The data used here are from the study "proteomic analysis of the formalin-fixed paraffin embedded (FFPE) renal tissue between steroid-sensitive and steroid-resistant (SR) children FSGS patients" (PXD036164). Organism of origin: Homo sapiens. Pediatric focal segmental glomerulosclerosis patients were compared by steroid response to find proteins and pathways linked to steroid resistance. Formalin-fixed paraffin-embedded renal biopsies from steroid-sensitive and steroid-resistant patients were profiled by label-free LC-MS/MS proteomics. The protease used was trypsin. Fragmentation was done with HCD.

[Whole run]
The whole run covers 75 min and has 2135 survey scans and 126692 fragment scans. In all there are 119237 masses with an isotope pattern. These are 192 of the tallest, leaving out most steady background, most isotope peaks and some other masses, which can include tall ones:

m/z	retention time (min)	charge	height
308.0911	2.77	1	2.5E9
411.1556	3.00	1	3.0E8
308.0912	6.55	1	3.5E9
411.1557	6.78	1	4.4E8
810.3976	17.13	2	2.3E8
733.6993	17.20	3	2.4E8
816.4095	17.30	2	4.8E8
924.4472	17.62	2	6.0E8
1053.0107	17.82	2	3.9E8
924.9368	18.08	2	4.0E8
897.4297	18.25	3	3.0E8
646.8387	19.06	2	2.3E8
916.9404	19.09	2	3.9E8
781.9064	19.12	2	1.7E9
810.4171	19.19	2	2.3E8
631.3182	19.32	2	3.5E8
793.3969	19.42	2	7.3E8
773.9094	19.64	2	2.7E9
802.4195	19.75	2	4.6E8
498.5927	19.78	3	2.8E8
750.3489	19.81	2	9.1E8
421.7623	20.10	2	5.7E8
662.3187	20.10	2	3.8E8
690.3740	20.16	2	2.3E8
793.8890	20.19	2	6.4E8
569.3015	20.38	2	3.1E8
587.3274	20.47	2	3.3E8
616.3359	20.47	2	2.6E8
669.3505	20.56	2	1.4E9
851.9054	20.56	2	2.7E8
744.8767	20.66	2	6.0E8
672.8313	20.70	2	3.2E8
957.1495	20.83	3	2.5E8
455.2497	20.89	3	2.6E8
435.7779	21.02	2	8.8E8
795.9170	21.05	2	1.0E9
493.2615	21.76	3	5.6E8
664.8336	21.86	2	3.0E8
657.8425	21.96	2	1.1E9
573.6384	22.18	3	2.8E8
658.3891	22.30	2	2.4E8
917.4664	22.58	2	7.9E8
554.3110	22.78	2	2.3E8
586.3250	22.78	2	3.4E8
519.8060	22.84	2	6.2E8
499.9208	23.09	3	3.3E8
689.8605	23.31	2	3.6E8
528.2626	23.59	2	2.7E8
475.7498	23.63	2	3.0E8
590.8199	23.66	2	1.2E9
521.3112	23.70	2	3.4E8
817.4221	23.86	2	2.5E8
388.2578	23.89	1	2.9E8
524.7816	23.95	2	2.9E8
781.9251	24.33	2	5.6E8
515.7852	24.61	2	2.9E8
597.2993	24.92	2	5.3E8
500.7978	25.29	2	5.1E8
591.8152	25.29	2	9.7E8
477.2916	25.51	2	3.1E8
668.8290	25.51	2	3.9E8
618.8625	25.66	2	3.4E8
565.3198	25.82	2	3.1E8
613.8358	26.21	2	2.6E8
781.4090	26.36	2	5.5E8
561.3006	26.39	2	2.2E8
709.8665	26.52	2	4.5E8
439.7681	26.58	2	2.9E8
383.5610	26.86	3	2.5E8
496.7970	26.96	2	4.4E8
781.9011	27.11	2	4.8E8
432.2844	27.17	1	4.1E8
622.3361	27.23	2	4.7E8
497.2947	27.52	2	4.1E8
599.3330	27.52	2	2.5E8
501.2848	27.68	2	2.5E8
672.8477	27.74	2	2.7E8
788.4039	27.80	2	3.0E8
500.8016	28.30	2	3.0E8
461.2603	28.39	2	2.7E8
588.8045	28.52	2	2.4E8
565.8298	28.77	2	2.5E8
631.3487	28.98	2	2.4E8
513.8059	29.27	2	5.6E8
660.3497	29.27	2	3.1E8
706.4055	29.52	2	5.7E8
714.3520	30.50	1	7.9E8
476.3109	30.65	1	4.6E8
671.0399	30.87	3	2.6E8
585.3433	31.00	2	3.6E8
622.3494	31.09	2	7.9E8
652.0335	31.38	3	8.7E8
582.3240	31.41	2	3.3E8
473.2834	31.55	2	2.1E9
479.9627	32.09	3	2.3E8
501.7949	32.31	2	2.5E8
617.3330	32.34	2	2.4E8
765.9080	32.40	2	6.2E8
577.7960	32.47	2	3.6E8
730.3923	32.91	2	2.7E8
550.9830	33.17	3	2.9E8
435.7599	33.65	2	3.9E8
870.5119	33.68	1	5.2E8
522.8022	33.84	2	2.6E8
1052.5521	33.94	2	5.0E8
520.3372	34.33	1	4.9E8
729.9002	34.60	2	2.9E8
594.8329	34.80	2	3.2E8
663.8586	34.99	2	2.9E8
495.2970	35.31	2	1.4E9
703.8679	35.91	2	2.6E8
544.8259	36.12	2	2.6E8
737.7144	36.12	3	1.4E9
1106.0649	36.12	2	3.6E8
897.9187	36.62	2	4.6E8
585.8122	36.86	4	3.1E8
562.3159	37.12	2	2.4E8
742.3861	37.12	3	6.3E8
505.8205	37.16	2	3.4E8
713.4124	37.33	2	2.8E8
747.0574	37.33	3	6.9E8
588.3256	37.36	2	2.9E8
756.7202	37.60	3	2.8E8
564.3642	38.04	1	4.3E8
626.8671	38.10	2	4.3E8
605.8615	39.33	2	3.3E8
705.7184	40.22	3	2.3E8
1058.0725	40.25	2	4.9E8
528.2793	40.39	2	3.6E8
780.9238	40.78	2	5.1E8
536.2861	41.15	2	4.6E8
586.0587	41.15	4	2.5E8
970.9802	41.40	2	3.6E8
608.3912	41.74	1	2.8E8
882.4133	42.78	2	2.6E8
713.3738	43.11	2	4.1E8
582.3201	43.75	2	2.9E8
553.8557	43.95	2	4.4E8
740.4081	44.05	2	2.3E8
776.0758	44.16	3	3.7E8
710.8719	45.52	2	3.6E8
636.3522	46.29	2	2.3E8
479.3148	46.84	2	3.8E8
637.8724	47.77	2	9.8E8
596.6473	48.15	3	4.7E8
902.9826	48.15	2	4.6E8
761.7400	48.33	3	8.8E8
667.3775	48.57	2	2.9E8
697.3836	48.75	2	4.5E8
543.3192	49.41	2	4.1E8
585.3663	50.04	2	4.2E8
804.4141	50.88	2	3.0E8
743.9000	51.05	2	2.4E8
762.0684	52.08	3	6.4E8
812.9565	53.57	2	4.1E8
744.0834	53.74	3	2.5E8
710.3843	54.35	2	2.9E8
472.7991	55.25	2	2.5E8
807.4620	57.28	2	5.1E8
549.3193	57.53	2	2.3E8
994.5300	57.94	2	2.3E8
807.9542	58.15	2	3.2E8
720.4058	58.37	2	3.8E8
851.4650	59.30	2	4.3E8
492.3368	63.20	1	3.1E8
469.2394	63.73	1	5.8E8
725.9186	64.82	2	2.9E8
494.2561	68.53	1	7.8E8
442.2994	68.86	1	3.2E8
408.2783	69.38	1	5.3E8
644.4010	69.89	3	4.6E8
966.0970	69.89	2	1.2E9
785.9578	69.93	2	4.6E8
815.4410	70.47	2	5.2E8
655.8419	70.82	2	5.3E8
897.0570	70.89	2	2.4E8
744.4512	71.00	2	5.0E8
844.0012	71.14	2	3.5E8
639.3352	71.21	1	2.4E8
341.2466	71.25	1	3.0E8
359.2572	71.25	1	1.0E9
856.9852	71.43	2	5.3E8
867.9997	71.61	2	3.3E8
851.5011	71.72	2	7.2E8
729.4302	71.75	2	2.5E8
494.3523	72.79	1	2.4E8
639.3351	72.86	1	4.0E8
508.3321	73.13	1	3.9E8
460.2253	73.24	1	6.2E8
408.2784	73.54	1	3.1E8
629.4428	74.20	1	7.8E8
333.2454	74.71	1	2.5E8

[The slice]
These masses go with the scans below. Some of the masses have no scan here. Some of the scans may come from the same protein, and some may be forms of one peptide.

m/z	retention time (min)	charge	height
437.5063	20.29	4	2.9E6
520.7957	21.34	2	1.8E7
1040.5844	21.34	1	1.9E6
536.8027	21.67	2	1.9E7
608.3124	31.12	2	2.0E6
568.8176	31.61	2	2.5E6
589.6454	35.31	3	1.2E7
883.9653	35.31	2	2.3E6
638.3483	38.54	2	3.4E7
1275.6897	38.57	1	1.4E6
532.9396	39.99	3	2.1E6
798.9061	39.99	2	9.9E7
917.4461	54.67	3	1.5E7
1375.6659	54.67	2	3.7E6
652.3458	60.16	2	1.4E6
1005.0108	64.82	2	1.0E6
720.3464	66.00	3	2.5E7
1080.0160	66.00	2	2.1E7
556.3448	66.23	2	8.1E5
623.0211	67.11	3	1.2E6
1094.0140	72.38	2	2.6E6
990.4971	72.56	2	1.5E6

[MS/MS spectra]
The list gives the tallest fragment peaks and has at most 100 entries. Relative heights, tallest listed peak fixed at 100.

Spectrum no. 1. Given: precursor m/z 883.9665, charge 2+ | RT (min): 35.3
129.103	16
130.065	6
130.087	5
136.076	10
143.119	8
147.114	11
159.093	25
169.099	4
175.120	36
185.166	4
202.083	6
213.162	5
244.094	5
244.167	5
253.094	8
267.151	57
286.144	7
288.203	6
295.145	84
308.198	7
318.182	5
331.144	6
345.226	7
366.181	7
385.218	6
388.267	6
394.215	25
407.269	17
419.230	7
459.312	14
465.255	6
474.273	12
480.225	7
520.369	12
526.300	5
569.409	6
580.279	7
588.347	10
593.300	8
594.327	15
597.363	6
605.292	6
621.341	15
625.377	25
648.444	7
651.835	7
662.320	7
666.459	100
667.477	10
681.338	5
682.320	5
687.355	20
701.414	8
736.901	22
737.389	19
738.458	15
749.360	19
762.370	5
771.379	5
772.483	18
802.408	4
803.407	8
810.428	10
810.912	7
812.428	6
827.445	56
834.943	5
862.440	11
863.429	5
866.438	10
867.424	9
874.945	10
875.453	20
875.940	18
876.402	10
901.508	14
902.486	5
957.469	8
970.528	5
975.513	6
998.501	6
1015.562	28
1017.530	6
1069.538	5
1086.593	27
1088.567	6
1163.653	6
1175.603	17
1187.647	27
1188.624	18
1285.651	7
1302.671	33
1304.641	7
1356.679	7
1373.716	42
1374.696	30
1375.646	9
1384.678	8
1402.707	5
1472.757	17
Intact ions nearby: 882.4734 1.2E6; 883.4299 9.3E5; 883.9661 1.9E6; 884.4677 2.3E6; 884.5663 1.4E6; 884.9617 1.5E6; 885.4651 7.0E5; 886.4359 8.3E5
Matches:
#1 FFVADTANEALEAAK[+14.0157]R (highly likely)
Peak annotations:
ion	m/z
b2	295.145
a2	267.151
y13	1373.716
y1	175.120
y12	1302.671
y9	1015.562
y10	1086.593
y11	1187.647
b3	394.215
y14++	736.901
y13++	687.355
precursor-NH3++	875.453
y7	772.483
y14	1472.757
y11++	594.327
y4	459.312
y8	901.508
y15++	810.428
precursor-H2O++	874.945
y5	588.347
b5	580.279
y13-NH3	1356.679
internal VAD	286.144
y12-NH3	1285.651
y12++	651.835
b4	465.255
y3	388.267
b6	681.338
internal NE	244.094
internal FVA	318.182

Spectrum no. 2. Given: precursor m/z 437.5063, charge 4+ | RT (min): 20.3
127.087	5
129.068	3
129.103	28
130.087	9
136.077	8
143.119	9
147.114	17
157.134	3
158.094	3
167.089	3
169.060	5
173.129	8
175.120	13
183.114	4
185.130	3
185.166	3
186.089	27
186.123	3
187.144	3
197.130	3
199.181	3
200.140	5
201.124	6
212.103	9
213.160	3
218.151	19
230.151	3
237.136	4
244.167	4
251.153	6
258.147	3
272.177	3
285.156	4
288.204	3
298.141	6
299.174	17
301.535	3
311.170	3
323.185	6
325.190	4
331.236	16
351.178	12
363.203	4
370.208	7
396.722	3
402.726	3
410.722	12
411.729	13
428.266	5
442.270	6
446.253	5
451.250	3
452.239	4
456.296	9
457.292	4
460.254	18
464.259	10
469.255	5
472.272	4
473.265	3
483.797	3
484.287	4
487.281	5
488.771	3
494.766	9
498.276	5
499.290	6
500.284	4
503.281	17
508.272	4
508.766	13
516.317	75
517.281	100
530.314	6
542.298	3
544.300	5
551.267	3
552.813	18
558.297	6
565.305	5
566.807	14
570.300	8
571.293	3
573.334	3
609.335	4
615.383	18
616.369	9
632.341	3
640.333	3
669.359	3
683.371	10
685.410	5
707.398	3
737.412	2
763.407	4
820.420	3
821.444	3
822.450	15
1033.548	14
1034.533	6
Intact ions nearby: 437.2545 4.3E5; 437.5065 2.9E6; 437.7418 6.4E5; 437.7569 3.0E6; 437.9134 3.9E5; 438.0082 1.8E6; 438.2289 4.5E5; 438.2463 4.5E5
Matches:
#1 GGVHLTK[+14.0157]DPNVVGQLAK (more likely than not)
#2 GGVHLTKD[+14.0157]PNVVGQLAK (less likely)
Peak annotations, assuming the first:
ion	m/z
b10++	517.281
y5	516.317
y1-H2O	129.103
internal GQ	186.089
y2	218.151
y6	615.383
b9++	460.254
y1	147.114
internal GQL	299.174
y3	331.236
b8	822.450
b11++	566.807
b10	1033.548
b8++	411.729
b10-NH3++	508.766
b4	351.178
b5	464.259
internal PN	212.103
y1-NH3	130.087
internal NVVG	370.208
a4	323.185
y5-NH3	499.290
y4-NH3	442.270
internal HL	251.153
y2-NH3	201.124
b11-NH3++	558.297
b5-H2O	446.253
b6	565.305
y2-H2O	200.140
internal VGQ	285.156
b10-H2O++	508.272
internal VH	237.136
internal TK[+14.0157]	244.167
internal GQ-CO	158.094
internal PNV	311.170
b9-H2O++	451.250
b4-H2O++	167.089
internal LA	185.130
internal K[+14.0157]D	258.147
b8-H2O++	402.726
a3	186.123
y4++	230.151
internal LA-CO	157.134

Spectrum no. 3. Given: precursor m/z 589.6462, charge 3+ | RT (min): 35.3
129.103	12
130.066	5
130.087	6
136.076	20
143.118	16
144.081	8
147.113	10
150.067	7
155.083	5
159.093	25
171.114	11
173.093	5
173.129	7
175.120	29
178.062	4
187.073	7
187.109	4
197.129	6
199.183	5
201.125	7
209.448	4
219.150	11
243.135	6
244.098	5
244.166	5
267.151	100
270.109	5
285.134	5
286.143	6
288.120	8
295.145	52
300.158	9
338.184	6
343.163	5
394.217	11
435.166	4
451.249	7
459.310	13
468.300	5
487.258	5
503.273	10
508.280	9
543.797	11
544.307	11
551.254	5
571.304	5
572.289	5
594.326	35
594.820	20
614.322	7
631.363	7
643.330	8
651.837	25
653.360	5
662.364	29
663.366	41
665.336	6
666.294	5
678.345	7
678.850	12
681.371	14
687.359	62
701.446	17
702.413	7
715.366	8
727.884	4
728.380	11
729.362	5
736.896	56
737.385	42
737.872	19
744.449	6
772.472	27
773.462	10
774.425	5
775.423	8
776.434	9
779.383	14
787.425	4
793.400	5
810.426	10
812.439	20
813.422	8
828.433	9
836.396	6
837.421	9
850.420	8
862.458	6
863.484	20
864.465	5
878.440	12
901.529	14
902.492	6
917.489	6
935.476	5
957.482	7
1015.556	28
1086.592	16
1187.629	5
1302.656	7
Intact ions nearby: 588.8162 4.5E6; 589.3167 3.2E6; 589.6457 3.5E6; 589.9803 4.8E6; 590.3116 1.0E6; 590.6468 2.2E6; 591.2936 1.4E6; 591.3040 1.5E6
The same neutral mass as scan 1, in a different charge state and at about the same time. Recurring here: scan 1's y10, y11, y11++, y12, y12++, y13++, y14++ and y15++.
Matches:
#1 FFVADTANEALEAAK[+14.0157]R (highly likely)
Peak annotations:
ion	m/z
a2	267.151
y13++	687.359
y14++	736.896
b2	295.145
y11++	594.326
y1	175.120
y9	1015.556
y7	772.472
y12++	651.837
y10	1086.592
internal VA-CO	143.118
y4	459.310
y13-NH3++	678.850
b3	394.217
internal VA	171.114
y14-NH3++	728.380
y10++	543.797
y15++	810.426
y9++	508.280
y12-NH3++	643.330
internal ADT	288.120
y12	1302.656
y13-H2O++	678.345
internal AD	187.073
internal VAD	286.143
internal LE	243.135
internal TA	173.093
y11	1187.629
internal ADT-H2O	270.109
internal TA-H2O	155.083
y14-H2O++	727.884

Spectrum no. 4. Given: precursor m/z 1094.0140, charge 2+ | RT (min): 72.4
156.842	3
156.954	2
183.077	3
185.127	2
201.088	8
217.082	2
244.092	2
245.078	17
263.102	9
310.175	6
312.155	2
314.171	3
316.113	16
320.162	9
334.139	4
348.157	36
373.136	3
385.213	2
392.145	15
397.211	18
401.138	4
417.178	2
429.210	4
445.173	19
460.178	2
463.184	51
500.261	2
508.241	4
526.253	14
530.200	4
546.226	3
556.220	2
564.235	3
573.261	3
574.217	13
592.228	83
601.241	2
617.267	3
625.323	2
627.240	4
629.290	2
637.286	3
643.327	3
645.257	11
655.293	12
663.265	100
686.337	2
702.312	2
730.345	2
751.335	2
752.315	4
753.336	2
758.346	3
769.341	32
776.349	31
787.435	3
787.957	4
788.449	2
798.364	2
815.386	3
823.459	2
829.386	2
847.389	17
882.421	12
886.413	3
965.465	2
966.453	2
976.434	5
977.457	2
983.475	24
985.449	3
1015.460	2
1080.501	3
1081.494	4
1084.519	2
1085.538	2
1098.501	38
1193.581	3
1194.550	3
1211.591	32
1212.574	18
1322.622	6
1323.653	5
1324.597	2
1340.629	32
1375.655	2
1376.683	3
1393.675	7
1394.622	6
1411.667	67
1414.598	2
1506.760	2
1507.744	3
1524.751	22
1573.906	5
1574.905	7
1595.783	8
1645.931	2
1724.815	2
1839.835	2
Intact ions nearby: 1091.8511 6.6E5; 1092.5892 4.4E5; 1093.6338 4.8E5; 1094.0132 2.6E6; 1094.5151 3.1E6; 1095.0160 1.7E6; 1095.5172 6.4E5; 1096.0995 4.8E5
Matches:
#1 [+27.9949]-TAFDEAIAELDTLNEESYK (highly likely)
Peak annotations:
ion	m/z
b6	663.265
b5	592.228
y12	1411.667
b4	463.184
y9	1098.501
b3	348.157
y6	769.341
y10	1211.591
y11	1340.629
b7	776.349
y8	983.475
y13	1524.751
b4-H2O	445.173
y3	397.211
internal DE	245.078
b8	847.389
internal DEA	316.113
internal FDE	392.145
y4	526.253
b5-H2O	574.217
y7	882.421
y5	655.293
b6-H2O	645.257
a3	320.162
internal FD	263.102
y14	1595.783
b2	201.088
y2	310.175
y11-H2O	1322.622
b9	976.434
y6-NH3	752.315
y4-H2O	508.241
internal AFD	334.139
y10-H2O	1193.581
y10-NH3	1194.550
y5-H2O	637.286
b7-H2O	758.346
b2-H2O	183.077
a5	564.235
y17-NH3++	985.449
internal NEE	373.136
internal EAI	314.171
y15	1724.815
y8-H2O	965.465
internal NE	244.092
internal EAIA	385.213
y6-H2O	751.335
internal DT	217.082
y8-NH3	966.453

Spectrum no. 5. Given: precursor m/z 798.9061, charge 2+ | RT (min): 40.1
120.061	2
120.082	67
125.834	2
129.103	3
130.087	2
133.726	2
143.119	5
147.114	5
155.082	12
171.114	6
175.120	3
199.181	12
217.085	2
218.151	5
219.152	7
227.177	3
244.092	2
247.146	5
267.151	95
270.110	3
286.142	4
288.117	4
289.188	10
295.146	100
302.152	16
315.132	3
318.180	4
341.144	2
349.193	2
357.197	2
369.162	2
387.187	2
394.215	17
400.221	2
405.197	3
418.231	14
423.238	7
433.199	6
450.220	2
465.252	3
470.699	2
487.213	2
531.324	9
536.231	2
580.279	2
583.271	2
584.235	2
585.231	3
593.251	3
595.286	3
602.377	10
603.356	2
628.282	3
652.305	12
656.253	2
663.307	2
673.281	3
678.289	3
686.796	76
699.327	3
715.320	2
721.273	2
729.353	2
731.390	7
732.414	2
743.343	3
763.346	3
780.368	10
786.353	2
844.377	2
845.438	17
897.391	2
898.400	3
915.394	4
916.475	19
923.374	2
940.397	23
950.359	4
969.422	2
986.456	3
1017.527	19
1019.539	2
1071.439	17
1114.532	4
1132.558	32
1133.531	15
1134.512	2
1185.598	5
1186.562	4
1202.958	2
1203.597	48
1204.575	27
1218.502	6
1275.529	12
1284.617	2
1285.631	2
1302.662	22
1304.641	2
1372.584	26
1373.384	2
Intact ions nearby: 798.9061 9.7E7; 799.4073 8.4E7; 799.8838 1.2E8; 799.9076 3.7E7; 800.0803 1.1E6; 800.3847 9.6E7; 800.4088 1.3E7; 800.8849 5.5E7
Compared with scan 3, this peptide measures about 170.12 Da lighter. The peaks in common include that scan's b2 and b3. Shifted by that mass: that scan's y4 to 289.188 (y3 here), y9 to 845.438 (y8 here), y10 to 916.475 (y9 here), y11 to 1017.527 (y10 here), y12 to 1132.558 (y11 here).
Matches:
#1 FFVADTANEALEAAK (almost certain)
Peak annotations:
ion	m/z
b2	295.146
a2	267.151
imm F	120.082
y12	1203.597
y11	1132.558
y13	1302.662
y10	1017.527
y9	916.475
b3	394.215
y8	845.438
y4	418.231
y3	289.188
internal FV-CO	219.152
y7	731.390
internal VA	171.114
y2	218.151
internal VA-CO	143.119
y1	147.114
internal FV	247.146
internal VAD	286.142
y11-H2O	1114.532
y12-NH3	1186.562
y1-H2O	129.103
internal ANE	315.132
b4	465.252
y4-H2O	400.221
y7-H2O++	357.197
y13-NH3	1285.631
internal VADT	387.187
b5	580.279
internal NE	244.092
y1-NH3	130.087
Further peaks fit a co-eluting peptide: IIPGFMC[+57.0215]QGGDFTR/2 at m/z 799.88, with y1 175.120, b2 227.177, y3 423.238, y5 595.286, y6 652.305, y7 780.368, y8 940.397, y9 1071.439, y10 1218.502, y11 1275.529, y12 1372.584

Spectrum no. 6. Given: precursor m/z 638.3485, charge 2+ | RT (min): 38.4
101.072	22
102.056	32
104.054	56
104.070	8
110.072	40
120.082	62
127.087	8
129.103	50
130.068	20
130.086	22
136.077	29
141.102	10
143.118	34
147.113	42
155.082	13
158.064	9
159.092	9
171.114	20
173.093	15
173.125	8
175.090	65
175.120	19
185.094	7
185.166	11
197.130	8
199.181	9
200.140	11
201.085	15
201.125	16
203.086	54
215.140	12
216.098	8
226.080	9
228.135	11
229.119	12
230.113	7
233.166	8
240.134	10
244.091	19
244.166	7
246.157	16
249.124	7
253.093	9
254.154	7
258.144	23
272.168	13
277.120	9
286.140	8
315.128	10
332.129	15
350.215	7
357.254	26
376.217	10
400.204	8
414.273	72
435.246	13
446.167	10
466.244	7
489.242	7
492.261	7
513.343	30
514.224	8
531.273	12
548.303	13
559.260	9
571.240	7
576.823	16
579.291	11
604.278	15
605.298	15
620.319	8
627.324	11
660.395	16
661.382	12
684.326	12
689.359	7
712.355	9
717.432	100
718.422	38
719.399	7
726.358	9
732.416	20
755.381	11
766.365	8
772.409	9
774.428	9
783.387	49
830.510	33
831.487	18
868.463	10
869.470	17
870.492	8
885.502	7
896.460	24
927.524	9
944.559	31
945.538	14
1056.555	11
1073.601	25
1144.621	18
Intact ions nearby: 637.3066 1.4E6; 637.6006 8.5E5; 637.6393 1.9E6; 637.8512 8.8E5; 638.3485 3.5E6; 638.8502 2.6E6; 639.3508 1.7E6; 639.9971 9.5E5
Matches:
#1 MAENLGFVGPLK (almost certain)
Peak annotations:
ion	m/z
y7	717.432
y4	414.273
a2	175.090
imm F	120.082
imm M	104.054
b2	203.086
y1-H2O	129.103
y1	147.113
y8	830.510
imm E	102.056
y9	944.559
y5	513.343
y3	357.254
y10	1073.601
y1-NH3	130.086
b3	332.129
b4	446.167
b5	559.260
y9-NH3	927.524

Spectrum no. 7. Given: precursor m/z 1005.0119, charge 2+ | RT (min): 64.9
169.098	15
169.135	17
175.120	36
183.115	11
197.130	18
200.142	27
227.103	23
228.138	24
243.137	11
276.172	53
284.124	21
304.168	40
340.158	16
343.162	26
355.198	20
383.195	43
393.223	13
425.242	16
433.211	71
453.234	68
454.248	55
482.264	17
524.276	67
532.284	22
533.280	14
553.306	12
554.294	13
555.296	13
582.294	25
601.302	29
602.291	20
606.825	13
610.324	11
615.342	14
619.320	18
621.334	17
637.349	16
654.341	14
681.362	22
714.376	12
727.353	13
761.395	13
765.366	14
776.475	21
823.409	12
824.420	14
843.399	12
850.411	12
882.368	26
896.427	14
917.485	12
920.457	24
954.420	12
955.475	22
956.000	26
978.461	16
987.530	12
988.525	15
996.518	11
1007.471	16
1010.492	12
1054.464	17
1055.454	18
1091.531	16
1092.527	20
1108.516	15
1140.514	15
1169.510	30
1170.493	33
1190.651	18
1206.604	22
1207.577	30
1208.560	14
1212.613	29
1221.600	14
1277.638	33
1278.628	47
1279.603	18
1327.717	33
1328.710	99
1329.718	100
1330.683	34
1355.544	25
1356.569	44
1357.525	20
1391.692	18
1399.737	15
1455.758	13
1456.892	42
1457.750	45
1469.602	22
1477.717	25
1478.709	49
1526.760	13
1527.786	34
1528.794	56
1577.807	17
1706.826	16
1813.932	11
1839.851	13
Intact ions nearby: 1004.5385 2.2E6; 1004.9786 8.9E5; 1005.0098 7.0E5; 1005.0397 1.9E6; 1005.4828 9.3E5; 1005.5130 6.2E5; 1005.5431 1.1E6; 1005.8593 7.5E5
Matches:
#1 [+57.0215]-VFEVSLADLQNDEVAFR (more likely than not)
Peak annotations:
ion	m/z
b3	433.211
a2	276.172
b2	304.168
y1	175.120
y11	1277.638
b5-H2O	601.302
y13	1477.717
y10	1206.604
b4	532.284
y9 isotope	1092.527
b5	619.320
y5	621.334
y8	978.461
y9	1091.531
y3	393.223
y7	850.411
b6-H2O	714.376

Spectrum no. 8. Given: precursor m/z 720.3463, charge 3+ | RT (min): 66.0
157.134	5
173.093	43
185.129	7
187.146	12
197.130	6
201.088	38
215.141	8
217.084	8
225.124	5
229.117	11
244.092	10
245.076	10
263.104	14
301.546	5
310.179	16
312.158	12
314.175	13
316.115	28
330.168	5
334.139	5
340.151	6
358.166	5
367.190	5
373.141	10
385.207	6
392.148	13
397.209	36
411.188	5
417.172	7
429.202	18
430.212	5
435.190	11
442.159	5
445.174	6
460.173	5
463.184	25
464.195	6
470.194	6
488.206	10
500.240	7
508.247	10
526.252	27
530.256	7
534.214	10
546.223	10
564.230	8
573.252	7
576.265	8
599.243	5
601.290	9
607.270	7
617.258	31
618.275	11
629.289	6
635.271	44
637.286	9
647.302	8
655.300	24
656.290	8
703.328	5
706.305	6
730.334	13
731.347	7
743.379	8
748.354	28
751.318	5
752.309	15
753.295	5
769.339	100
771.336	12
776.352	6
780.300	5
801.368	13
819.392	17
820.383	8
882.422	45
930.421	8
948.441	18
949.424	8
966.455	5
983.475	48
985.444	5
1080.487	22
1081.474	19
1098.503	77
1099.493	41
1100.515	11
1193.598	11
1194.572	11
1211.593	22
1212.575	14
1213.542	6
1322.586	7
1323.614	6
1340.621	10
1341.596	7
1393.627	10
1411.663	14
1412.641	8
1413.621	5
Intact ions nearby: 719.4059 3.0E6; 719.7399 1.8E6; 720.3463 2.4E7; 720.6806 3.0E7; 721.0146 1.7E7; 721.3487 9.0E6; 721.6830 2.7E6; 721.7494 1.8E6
Relative to scan 4, the neutral mass is about 28.00 Da lighter. Shared peaks include scan 4's y5, y6, y7, y8, y9, y10, y11 and y12. Moved by the same mass: scan 4's b2 to 173.093, b4 to 435.190, b5 to 564.230, b6 to 635.271, b7 to 748.354.
Matches:
#1 TAFDEAIAELDTLNEESYK (almost certain)
Peak annotations:
ion	m/z
y6	769.339
y9	1098.503
y8	983.475
y7	882.422
b6	635.271
b2	173.093
internal EA	201.088
y3	397.209
b6-H2O	617.258
internal DEA	316.115
b7	748.354
y4	526.252
internal AFDE	463.184
y5	655.300
y9-H2O	1080.487
y10	1211.593
y9-NH3	1081.474
b9	948.441
internal DEAI	429.202
b8	819.392
y2	310.179
y6-NH3	752.309
internal FD	263.104
y12	1411.663
b7-H2O	730.334
internal FDE	392.148
internal EAI	314.175
internal LDT-H2O	312.158
internal TL-CO	187.146
y10-NH3	1194.572
b4	435.190
internal LD	229.117
internal DE	245.076
y11	1340.621
y4-H2O	508.247
internal NE	244.092
b5-H2O	546.223
y5-H2O	637.286
internal TL	215.141
b9-H2O	930.421
b5	564.230
internal DT	217.084
internal AI	185.129
internal EAIA	385.207
y11-NH3	1323.614
internal TL-H2O	197.130
internal LDT	330.168
internal AFD	334.139
y6-H2O	751.318
y17-NH3++	985.444
internal AI-CO	157.134
internal NEES	460.173
y8-NH3	966.455

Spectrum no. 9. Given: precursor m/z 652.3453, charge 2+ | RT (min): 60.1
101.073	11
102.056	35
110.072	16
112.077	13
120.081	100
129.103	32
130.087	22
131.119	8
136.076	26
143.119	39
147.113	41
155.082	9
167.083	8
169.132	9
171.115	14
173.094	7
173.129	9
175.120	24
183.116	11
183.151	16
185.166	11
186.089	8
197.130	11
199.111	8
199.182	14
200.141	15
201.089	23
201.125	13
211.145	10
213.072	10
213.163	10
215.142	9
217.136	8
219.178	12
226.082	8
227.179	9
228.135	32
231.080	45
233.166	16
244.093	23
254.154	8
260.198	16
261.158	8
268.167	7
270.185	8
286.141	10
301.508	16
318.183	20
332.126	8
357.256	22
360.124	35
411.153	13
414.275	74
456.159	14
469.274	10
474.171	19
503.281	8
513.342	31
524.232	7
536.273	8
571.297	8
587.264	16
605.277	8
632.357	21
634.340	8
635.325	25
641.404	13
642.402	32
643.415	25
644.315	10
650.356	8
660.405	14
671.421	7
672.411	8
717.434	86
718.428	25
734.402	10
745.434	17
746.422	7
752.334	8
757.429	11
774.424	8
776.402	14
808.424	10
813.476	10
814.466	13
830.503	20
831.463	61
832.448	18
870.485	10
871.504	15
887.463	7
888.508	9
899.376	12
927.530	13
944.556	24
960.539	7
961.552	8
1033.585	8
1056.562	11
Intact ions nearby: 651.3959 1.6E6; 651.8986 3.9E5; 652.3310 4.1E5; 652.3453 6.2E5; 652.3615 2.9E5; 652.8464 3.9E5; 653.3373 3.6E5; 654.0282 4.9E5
Compared with scan 6, this peptide measures about 27.99 Da heavier. Shared peaks include scan 6's y1, y3, y4, y5, y7, y8 and y9. Shifted by that mass: that scan's b2 to 231.080, b3 to 360.124, b4 to 474.171.
Matches:
#1 [+27.9949]-MAENLGFVGPLK (highly likely)
Peak annotations:
ion	m/z
imm F	120.081
y7	717.434
y4	414.275
b2	231.080
y1	147.113
b3	360.124
imm E	102.056
y1-H2O	129.103
y5	513.342
y9	944.556
y3	357.256
y1-NH3	130.087
y8	830.503
internal LGF	318.183
b4	474.171
y2	260.198
b4-H2O	456.159
y6	660.405
y9-NH3	927.530
y10-NH3	1056.562
y8-NH3	813.476
b2-H2O	213.072
a3	332.126
internal GPL	268.167

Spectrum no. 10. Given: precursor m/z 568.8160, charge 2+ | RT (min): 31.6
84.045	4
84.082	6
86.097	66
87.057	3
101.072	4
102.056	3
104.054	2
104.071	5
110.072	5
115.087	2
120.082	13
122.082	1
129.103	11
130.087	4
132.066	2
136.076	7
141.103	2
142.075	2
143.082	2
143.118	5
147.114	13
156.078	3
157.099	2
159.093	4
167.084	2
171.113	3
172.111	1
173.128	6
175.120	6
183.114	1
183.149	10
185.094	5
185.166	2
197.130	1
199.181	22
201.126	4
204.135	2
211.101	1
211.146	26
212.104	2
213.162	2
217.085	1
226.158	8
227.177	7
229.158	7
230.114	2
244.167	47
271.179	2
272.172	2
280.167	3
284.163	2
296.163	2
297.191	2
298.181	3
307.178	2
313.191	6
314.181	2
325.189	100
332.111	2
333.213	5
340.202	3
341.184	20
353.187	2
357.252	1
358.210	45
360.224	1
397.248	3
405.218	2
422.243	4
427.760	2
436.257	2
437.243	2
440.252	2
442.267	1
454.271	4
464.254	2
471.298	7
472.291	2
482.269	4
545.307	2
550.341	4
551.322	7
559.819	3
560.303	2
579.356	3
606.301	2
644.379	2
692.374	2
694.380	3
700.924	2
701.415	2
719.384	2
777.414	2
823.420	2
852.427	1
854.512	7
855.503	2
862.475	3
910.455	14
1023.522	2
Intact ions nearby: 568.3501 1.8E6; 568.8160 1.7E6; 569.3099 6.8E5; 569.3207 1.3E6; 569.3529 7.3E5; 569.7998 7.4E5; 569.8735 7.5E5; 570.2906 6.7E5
Matches:
#1 LLSEDFVSVK (highly likely)
Peak annotations:
ion	m/z
imm L/I	86.097
a2	199.181
y8	910.455
y1	147.114
imm F	120.082
y1-H2O	129.103
b2	227.177
y2-NH3	229.158
imm K-NH3	84.082
y3	333.213
y1-NH3	130.087
imm E-H2O	84.045
precursor-H2O++	559.819
imm E	102.056
y6	694.380
y5	579.356
y9	1023.522
y7	823.420
precursor-NH3++	560.303
internal SED	332.111

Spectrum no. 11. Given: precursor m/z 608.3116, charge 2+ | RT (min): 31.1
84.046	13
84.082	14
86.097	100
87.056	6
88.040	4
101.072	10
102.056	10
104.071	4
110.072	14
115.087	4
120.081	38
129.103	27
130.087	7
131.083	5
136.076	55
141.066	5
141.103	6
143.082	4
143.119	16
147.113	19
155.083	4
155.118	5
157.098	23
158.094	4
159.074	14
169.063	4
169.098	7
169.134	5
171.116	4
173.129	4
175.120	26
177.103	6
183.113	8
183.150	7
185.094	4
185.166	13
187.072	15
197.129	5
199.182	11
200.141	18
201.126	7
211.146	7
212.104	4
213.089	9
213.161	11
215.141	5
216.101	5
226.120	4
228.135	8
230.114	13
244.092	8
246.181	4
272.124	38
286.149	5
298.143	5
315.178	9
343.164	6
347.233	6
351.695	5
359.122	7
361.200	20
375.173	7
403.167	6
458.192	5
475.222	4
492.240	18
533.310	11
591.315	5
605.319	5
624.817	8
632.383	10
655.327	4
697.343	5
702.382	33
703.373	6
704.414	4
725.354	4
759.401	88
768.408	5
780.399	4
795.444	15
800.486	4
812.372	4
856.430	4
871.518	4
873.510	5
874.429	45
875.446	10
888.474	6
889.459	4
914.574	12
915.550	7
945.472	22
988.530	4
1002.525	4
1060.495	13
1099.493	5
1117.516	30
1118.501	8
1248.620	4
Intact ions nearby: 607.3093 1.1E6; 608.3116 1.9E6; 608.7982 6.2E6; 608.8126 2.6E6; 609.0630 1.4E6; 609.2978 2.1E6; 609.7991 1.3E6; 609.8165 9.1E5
Matches:
#1 EGAYYVWTVK (almost certain)
Peak annotations:
ion	m/z
imm Y	136.076
y1-H2O	129.103
y1	147.113
b2	187.072
y6	795.444
imm K-NH3	84.082
a2	159.074
a3	230.114
imm E-H2O	84.046
y4	533.310
a1	102.056
y5	632.383
y1-NH3	130.087
y3	347.233
b4-H2O	403.167
y2	246.181
b2-H2O	169.063
Further peaks fit a co-eluting peptide: VGDADGPLMWR/2 at m/z 608.80, with b2 157.098, y1 175.120, b3 272.124, b4 343.164, y2 361.200, b5 458.192, y3 492.240, y5 702.382, b8 725.354, y6 759.401, y7 874.429, y8 945.472, y9 1060.495, y10 1117.516

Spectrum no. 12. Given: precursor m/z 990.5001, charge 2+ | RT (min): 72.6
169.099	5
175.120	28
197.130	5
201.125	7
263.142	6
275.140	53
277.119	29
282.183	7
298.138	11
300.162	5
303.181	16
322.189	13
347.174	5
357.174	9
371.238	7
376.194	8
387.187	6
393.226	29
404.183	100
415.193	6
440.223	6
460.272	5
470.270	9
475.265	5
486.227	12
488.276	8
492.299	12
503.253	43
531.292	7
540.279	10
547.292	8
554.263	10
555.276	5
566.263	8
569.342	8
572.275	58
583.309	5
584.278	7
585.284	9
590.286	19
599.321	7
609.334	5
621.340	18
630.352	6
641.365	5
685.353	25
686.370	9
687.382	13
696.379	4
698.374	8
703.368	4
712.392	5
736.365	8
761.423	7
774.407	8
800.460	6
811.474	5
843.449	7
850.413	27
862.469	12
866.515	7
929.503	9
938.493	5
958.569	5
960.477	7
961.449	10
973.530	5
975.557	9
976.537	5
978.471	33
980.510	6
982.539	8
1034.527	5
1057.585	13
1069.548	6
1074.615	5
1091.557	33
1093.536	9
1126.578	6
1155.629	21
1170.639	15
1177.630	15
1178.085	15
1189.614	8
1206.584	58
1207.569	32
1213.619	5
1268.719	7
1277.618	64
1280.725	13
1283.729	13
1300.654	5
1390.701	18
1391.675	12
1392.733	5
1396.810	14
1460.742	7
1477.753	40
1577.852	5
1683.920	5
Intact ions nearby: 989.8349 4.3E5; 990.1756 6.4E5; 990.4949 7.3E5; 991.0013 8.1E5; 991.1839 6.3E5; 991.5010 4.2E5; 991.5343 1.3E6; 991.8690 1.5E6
Matches:
#1 [+27.9949]-VFEVSLADLQNDEVAFR (highly likely)
Peak annotations:
ion	m/z
b3	404.183
y11	1277.618
y10	1206.584
b5-H2O	572.275
b2	275.140
b4	503.253
y13	1477.753
y9	1091.557
y8	978.471
internal FE	277.119
y3	393.226
y1	175.120
y7	850.413
b6-H2O	685.353
b5	590.286
y5	621.340
y12	1390.701
y2	322.189
y4	492.299
y8-NH3	961.449
y6	736.365
b7	774.407
a3	376.194
internal SL	201.125
internal SLAD	387.187
y4-NH3	475.265
b6	703.368

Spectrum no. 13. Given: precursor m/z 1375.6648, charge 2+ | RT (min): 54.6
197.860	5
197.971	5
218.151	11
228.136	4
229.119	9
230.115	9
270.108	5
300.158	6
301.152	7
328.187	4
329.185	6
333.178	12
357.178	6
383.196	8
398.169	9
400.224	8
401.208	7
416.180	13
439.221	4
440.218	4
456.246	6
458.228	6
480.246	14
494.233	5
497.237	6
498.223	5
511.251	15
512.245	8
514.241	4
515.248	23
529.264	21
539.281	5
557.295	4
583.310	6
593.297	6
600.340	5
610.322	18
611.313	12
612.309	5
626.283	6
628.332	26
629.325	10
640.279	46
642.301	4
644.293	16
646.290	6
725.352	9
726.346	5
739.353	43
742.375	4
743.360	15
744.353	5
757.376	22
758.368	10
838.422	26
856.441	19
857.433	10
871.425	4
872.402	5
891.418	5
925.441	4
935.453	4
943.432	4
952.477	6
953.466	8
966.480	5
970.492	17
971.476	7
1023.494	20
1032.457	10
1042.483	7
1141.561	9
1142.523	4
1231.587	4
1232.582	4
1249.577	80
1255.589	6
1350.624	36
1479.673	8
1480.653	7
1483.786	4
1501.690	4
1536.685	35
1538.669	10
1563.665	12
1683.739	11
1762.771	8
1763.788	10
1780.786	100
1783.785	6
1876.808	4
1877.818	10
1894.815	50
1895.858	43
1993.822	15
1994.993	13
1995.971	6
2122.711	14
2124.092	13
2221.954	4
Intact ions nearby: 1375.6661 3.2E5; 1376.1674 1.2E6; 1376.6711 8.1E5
Matches:
#1 IDATQVEVNPFGETPEGQVVC[+57.0215]FDAK (almost certain)
Peak annotations:
ion	m/z
y16	1780.786
y11	1249.577
y5	640.279
b18-NH3	1895.858
y6	739.353
y12	1350.624
y14	1536.685
b6	628.332
y7	838.422
b7	757.376
b5	529.264
y9	1023.494
b8	856.441
b6-H2O	610.322
b9	970.492
b5-H2O	511.251
y4	480.246
internal DATQ	416.180
b6-NH3	611.313
y3	333.178
y15	1683.739
y2	218.151
y16-NH3	1763.788
y17-NH3	1877.818
b2	229.119
internal TQ	230.115
b9-NH3	953.466
y13	1479.673
b4-H2O	383.196
b5-NH3	512.245
b4	401.208
internal ATQ	301.152
b9-H2O	952.477
internal QVE	357.178
b3	300.158
internal TQV	329.185
internal QVEV	456.246
internal TQVE	458.228
y8	966.480
a6	600.340
internal VEV	328.187
y11-NH3	1232.582
y11-H2O	1231.587
internal EVNP	440.218
b14	1501.690
internal QV	228.136

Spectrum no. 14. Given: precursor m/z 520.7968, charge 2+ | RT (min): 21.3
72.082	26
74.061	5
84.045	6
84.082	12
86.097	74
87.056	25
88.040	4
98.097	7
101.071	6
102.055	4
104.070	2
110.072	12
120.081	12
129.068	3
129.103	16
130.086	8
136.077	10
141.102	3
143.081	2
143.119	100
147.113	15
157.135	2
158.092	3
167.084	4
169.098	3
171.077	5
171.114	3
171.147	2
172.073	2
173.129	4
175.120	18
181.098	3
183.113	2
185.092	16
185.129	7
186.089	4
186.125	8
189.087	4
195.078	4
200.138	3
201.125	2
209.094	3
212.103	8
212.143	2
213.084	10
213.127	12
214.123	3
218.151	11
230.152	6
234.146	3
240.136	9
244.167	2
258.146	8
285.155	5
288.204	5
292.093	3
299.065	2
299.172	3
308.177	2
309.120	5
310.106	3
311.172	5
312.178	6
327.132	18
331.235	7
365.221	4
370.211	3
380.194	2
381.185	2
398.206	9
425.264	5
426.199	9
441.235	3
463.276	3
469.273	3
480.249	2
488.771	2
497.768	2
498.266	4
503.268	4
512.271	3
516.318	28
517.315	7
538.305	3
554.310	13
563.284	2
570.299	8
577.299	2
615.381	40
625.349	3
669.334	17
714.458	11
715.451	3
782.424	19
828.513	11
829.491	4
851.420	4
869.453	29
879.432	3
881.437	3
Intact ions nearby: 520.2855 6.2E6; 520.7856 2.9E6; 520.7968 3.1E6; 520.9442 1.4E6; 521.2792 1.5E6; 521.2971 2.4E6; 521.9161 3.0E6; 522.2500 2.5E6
Matches:
#1 DPNVVGQLAK (almost certain)
Peak annotations:
ion	m/z
imm L/I	86.097
y6	615.381
y5	516.318
imm V	72.082
imm N	87.056
b3	327.132
y1-H2O	129.103
a2	185.092
y1	147.113
imm K-NH3	84.082
y7	714.458
y2	218.151
b2	213.084
b4	426.199
a4	398.206
y1-NH3	130.086
y3	331.235
imm Q	101.071
imm Q-NH3	84.045
internal VGQ	285.155
internal PNV	311.172
b3-H2O	309.120
a1	88.040
b2-H2O	195.078
b3-NH3	310.106
y2-H2O	200.138
internal NVVG	370.211
precursor-NH3++	512.271
internal GQL	299.172
y9++	463.276
y2-NH3	201.125

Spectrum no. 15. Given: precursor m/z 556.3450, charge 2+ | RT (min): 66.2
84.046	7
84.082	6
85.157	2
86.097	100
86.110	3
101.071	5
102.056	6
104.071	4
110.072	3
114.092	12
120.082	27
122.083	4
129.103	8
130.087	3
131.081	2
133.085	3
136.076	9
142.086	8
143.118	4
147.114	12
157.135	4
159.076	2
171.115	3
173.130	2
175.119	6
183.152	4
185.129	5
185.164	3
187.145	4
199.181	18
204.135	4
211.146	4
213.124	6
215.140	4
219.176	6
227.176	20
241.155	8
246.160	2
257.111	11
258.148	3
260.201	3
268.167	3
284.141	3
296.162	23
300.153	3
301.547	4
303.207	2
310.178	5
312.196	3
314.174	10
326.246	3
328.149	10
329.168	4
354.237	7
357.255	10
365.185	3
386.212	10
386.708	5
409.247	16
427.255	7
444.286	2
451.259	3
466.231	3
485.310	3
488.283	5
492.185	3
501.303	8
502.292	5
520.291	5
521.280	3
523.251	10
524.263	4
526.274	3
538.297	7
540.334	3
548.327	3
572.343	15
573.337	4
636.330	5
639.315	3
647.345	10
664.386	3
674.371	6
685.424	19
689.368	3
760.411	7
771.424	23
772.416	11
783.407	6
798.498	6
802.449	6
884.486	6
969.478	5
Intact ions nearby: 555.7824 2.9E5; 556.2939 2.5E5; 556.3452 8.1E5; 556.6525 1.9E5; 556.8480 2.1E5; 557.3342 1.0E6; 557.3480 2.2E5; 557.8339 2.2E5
Matches:
#1 [+27.9949]-ALTLIAGSPLK (highly likely)
Peak annotations:
ion	m/z
imm L/I	86.097
b3-H2O	296.162
y7	685.424
b4-H2O	409.247
y6	572.343
y1	147.114
b3	314.174
y3	357.255
y5	501.303
y1-H2O	129.103
b4	427.255
imm K-NH3	84.082
b2	213.124
y8	798.498
a2	185.129
y1-NH3	130.087
b5	540.334
y2	260.201
y4	444.286

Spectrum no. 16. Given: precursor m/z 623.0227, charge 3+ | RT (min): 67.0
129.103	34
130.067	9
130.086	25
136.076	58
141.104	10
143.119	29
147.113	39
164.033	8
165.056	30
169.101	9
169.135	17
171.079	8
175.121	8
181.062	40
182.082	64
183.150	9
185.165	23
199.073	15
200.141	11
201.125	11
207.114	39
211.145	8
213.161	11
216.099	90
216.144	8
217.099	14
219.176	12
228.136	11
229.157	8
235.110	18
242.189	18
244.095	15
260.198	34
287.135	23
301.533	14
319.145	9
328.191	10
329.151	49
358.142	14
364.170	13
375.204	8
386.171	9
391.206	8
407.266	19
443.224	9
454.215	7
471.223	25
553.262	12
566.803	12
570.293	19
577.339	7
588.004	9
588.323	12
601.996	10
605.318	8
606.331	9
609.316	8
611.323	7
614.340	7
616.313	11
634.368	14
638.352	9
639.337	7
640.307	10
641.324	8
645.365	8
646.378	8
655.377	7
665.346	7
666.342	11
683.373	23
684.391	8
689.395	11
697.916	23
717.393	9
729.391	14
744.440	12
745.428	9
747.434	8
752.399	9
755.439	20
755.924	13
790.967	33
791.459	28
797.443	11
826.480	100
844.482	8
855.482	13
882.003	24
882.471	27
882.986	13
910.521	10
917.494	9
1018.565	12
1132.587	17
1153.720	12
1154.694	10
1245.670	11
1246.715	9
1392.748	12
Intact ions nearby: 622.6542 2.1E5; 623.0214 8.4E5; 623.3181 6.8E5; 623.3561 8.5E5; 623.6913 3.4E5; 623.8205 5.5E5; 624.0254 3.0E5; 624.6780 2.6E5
Matches:
#1 SQAADQITK[+14.0157]LYNLFLK (more likely than not)
Peak annotations:
ion	m/z
y14++	826.480
b2	216.099
imm Y	136.076
y1	147.113
y1-H2O	129.103
y2	260.198
y13++	790.967
y1-NH3	130.086
y15-NH3++	882.003
y11++	697.916
b3	287.135
y12++	755.439
y3	407.266
y2-H2O	242.189
b2-NH3	199.073
y9	1153.720
y6	797.443
internal QAAD	386.171
internal NLF	375.204
b12-H2O++	665.346

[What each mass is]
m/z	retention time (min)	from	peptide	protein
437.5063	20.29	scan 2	GGVHLTK[+14.0157]DPNVVGQLAK (site uncertain)	SUCLG2
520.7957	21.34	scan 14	DPNVVGQLAK	SUCLG2
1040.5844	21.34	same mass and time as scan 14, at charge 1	DPNVVGQLAK	SUCLG2
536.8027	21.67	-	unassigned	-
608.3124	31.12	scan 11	EGAYYVWTVK	SPATA20
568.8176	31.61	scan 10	LLSEDFVSVK	SPATA20
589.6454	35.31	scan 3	FFVADTANEALEAAK[+14.0157]R	SUCLG2
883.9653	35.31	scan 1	FFVADTANEALEAAK[+14.0157]R	SUCLG2
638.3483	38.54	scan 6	MAENLGFVGPLK	SUCLG2
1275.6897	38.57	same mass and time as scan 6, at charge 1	MAENLGFVGPLK	SUCLG2
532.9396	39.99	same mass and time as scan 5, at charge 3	FFVADTANEALEAAK	SUCLG2
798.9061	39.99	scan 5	FFVADTANEALEAAK	SUCLG2
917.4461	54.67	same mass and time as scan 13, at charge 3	IDATQVEVNPFGETPEGQVVC[+57.0215]FDAK	SUCLG2
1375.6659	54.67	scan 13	IDATQVEVNPFGETPEGQVVC[+57.0215]FDAK	SUCLG2
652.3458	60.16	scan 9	[+27.9949]-MAENLGFVGPLK	SUCLG2
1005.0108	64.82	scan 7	[+57.0215]-VFEVSLADLQNDEVAFR (uncertain)	RPS3A, if the peptide is right
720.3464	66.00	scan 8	TAFDEAIAELDTLNEESYK	YWHAB
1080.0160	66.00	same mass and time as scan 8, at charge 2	TAFDEAIAELDTLNEESYK	YWHAB
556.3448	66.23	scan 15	[+27.9949]-ALTLIAGSPLK	CAND1
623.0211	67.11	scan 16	SQAADQITK[+14.0157]LYNLFLK (uncertain)	SUCLG2, if the peptide is right
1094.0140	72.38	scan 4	[+27.9949]-TAFDEAIAELDTLNEESYK	YWHAB
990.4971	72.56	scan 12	[+27.9949]-VFEVSLADLQNDEVAFR	RPS3A

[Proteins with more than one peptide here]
- Scans 1, 2, 3, 5, 6, 9, 13 and 14: 6 peptides of Succinate--CoA ligase [GDP-forming] subunit beta, mitochondrial (SUCLG2, Q96I99). These scans cover residues 59-74, 102-118, 207-218 and 235-259 of its 432 residues. Scan 16 may belong here too.
- Scans 10 and 11: 2 peptides of Spermatogenesis-associated protein 20 (SPATA20, Q8TB22). These scans cover residues 129-138 and 397-406 of its 786 residues.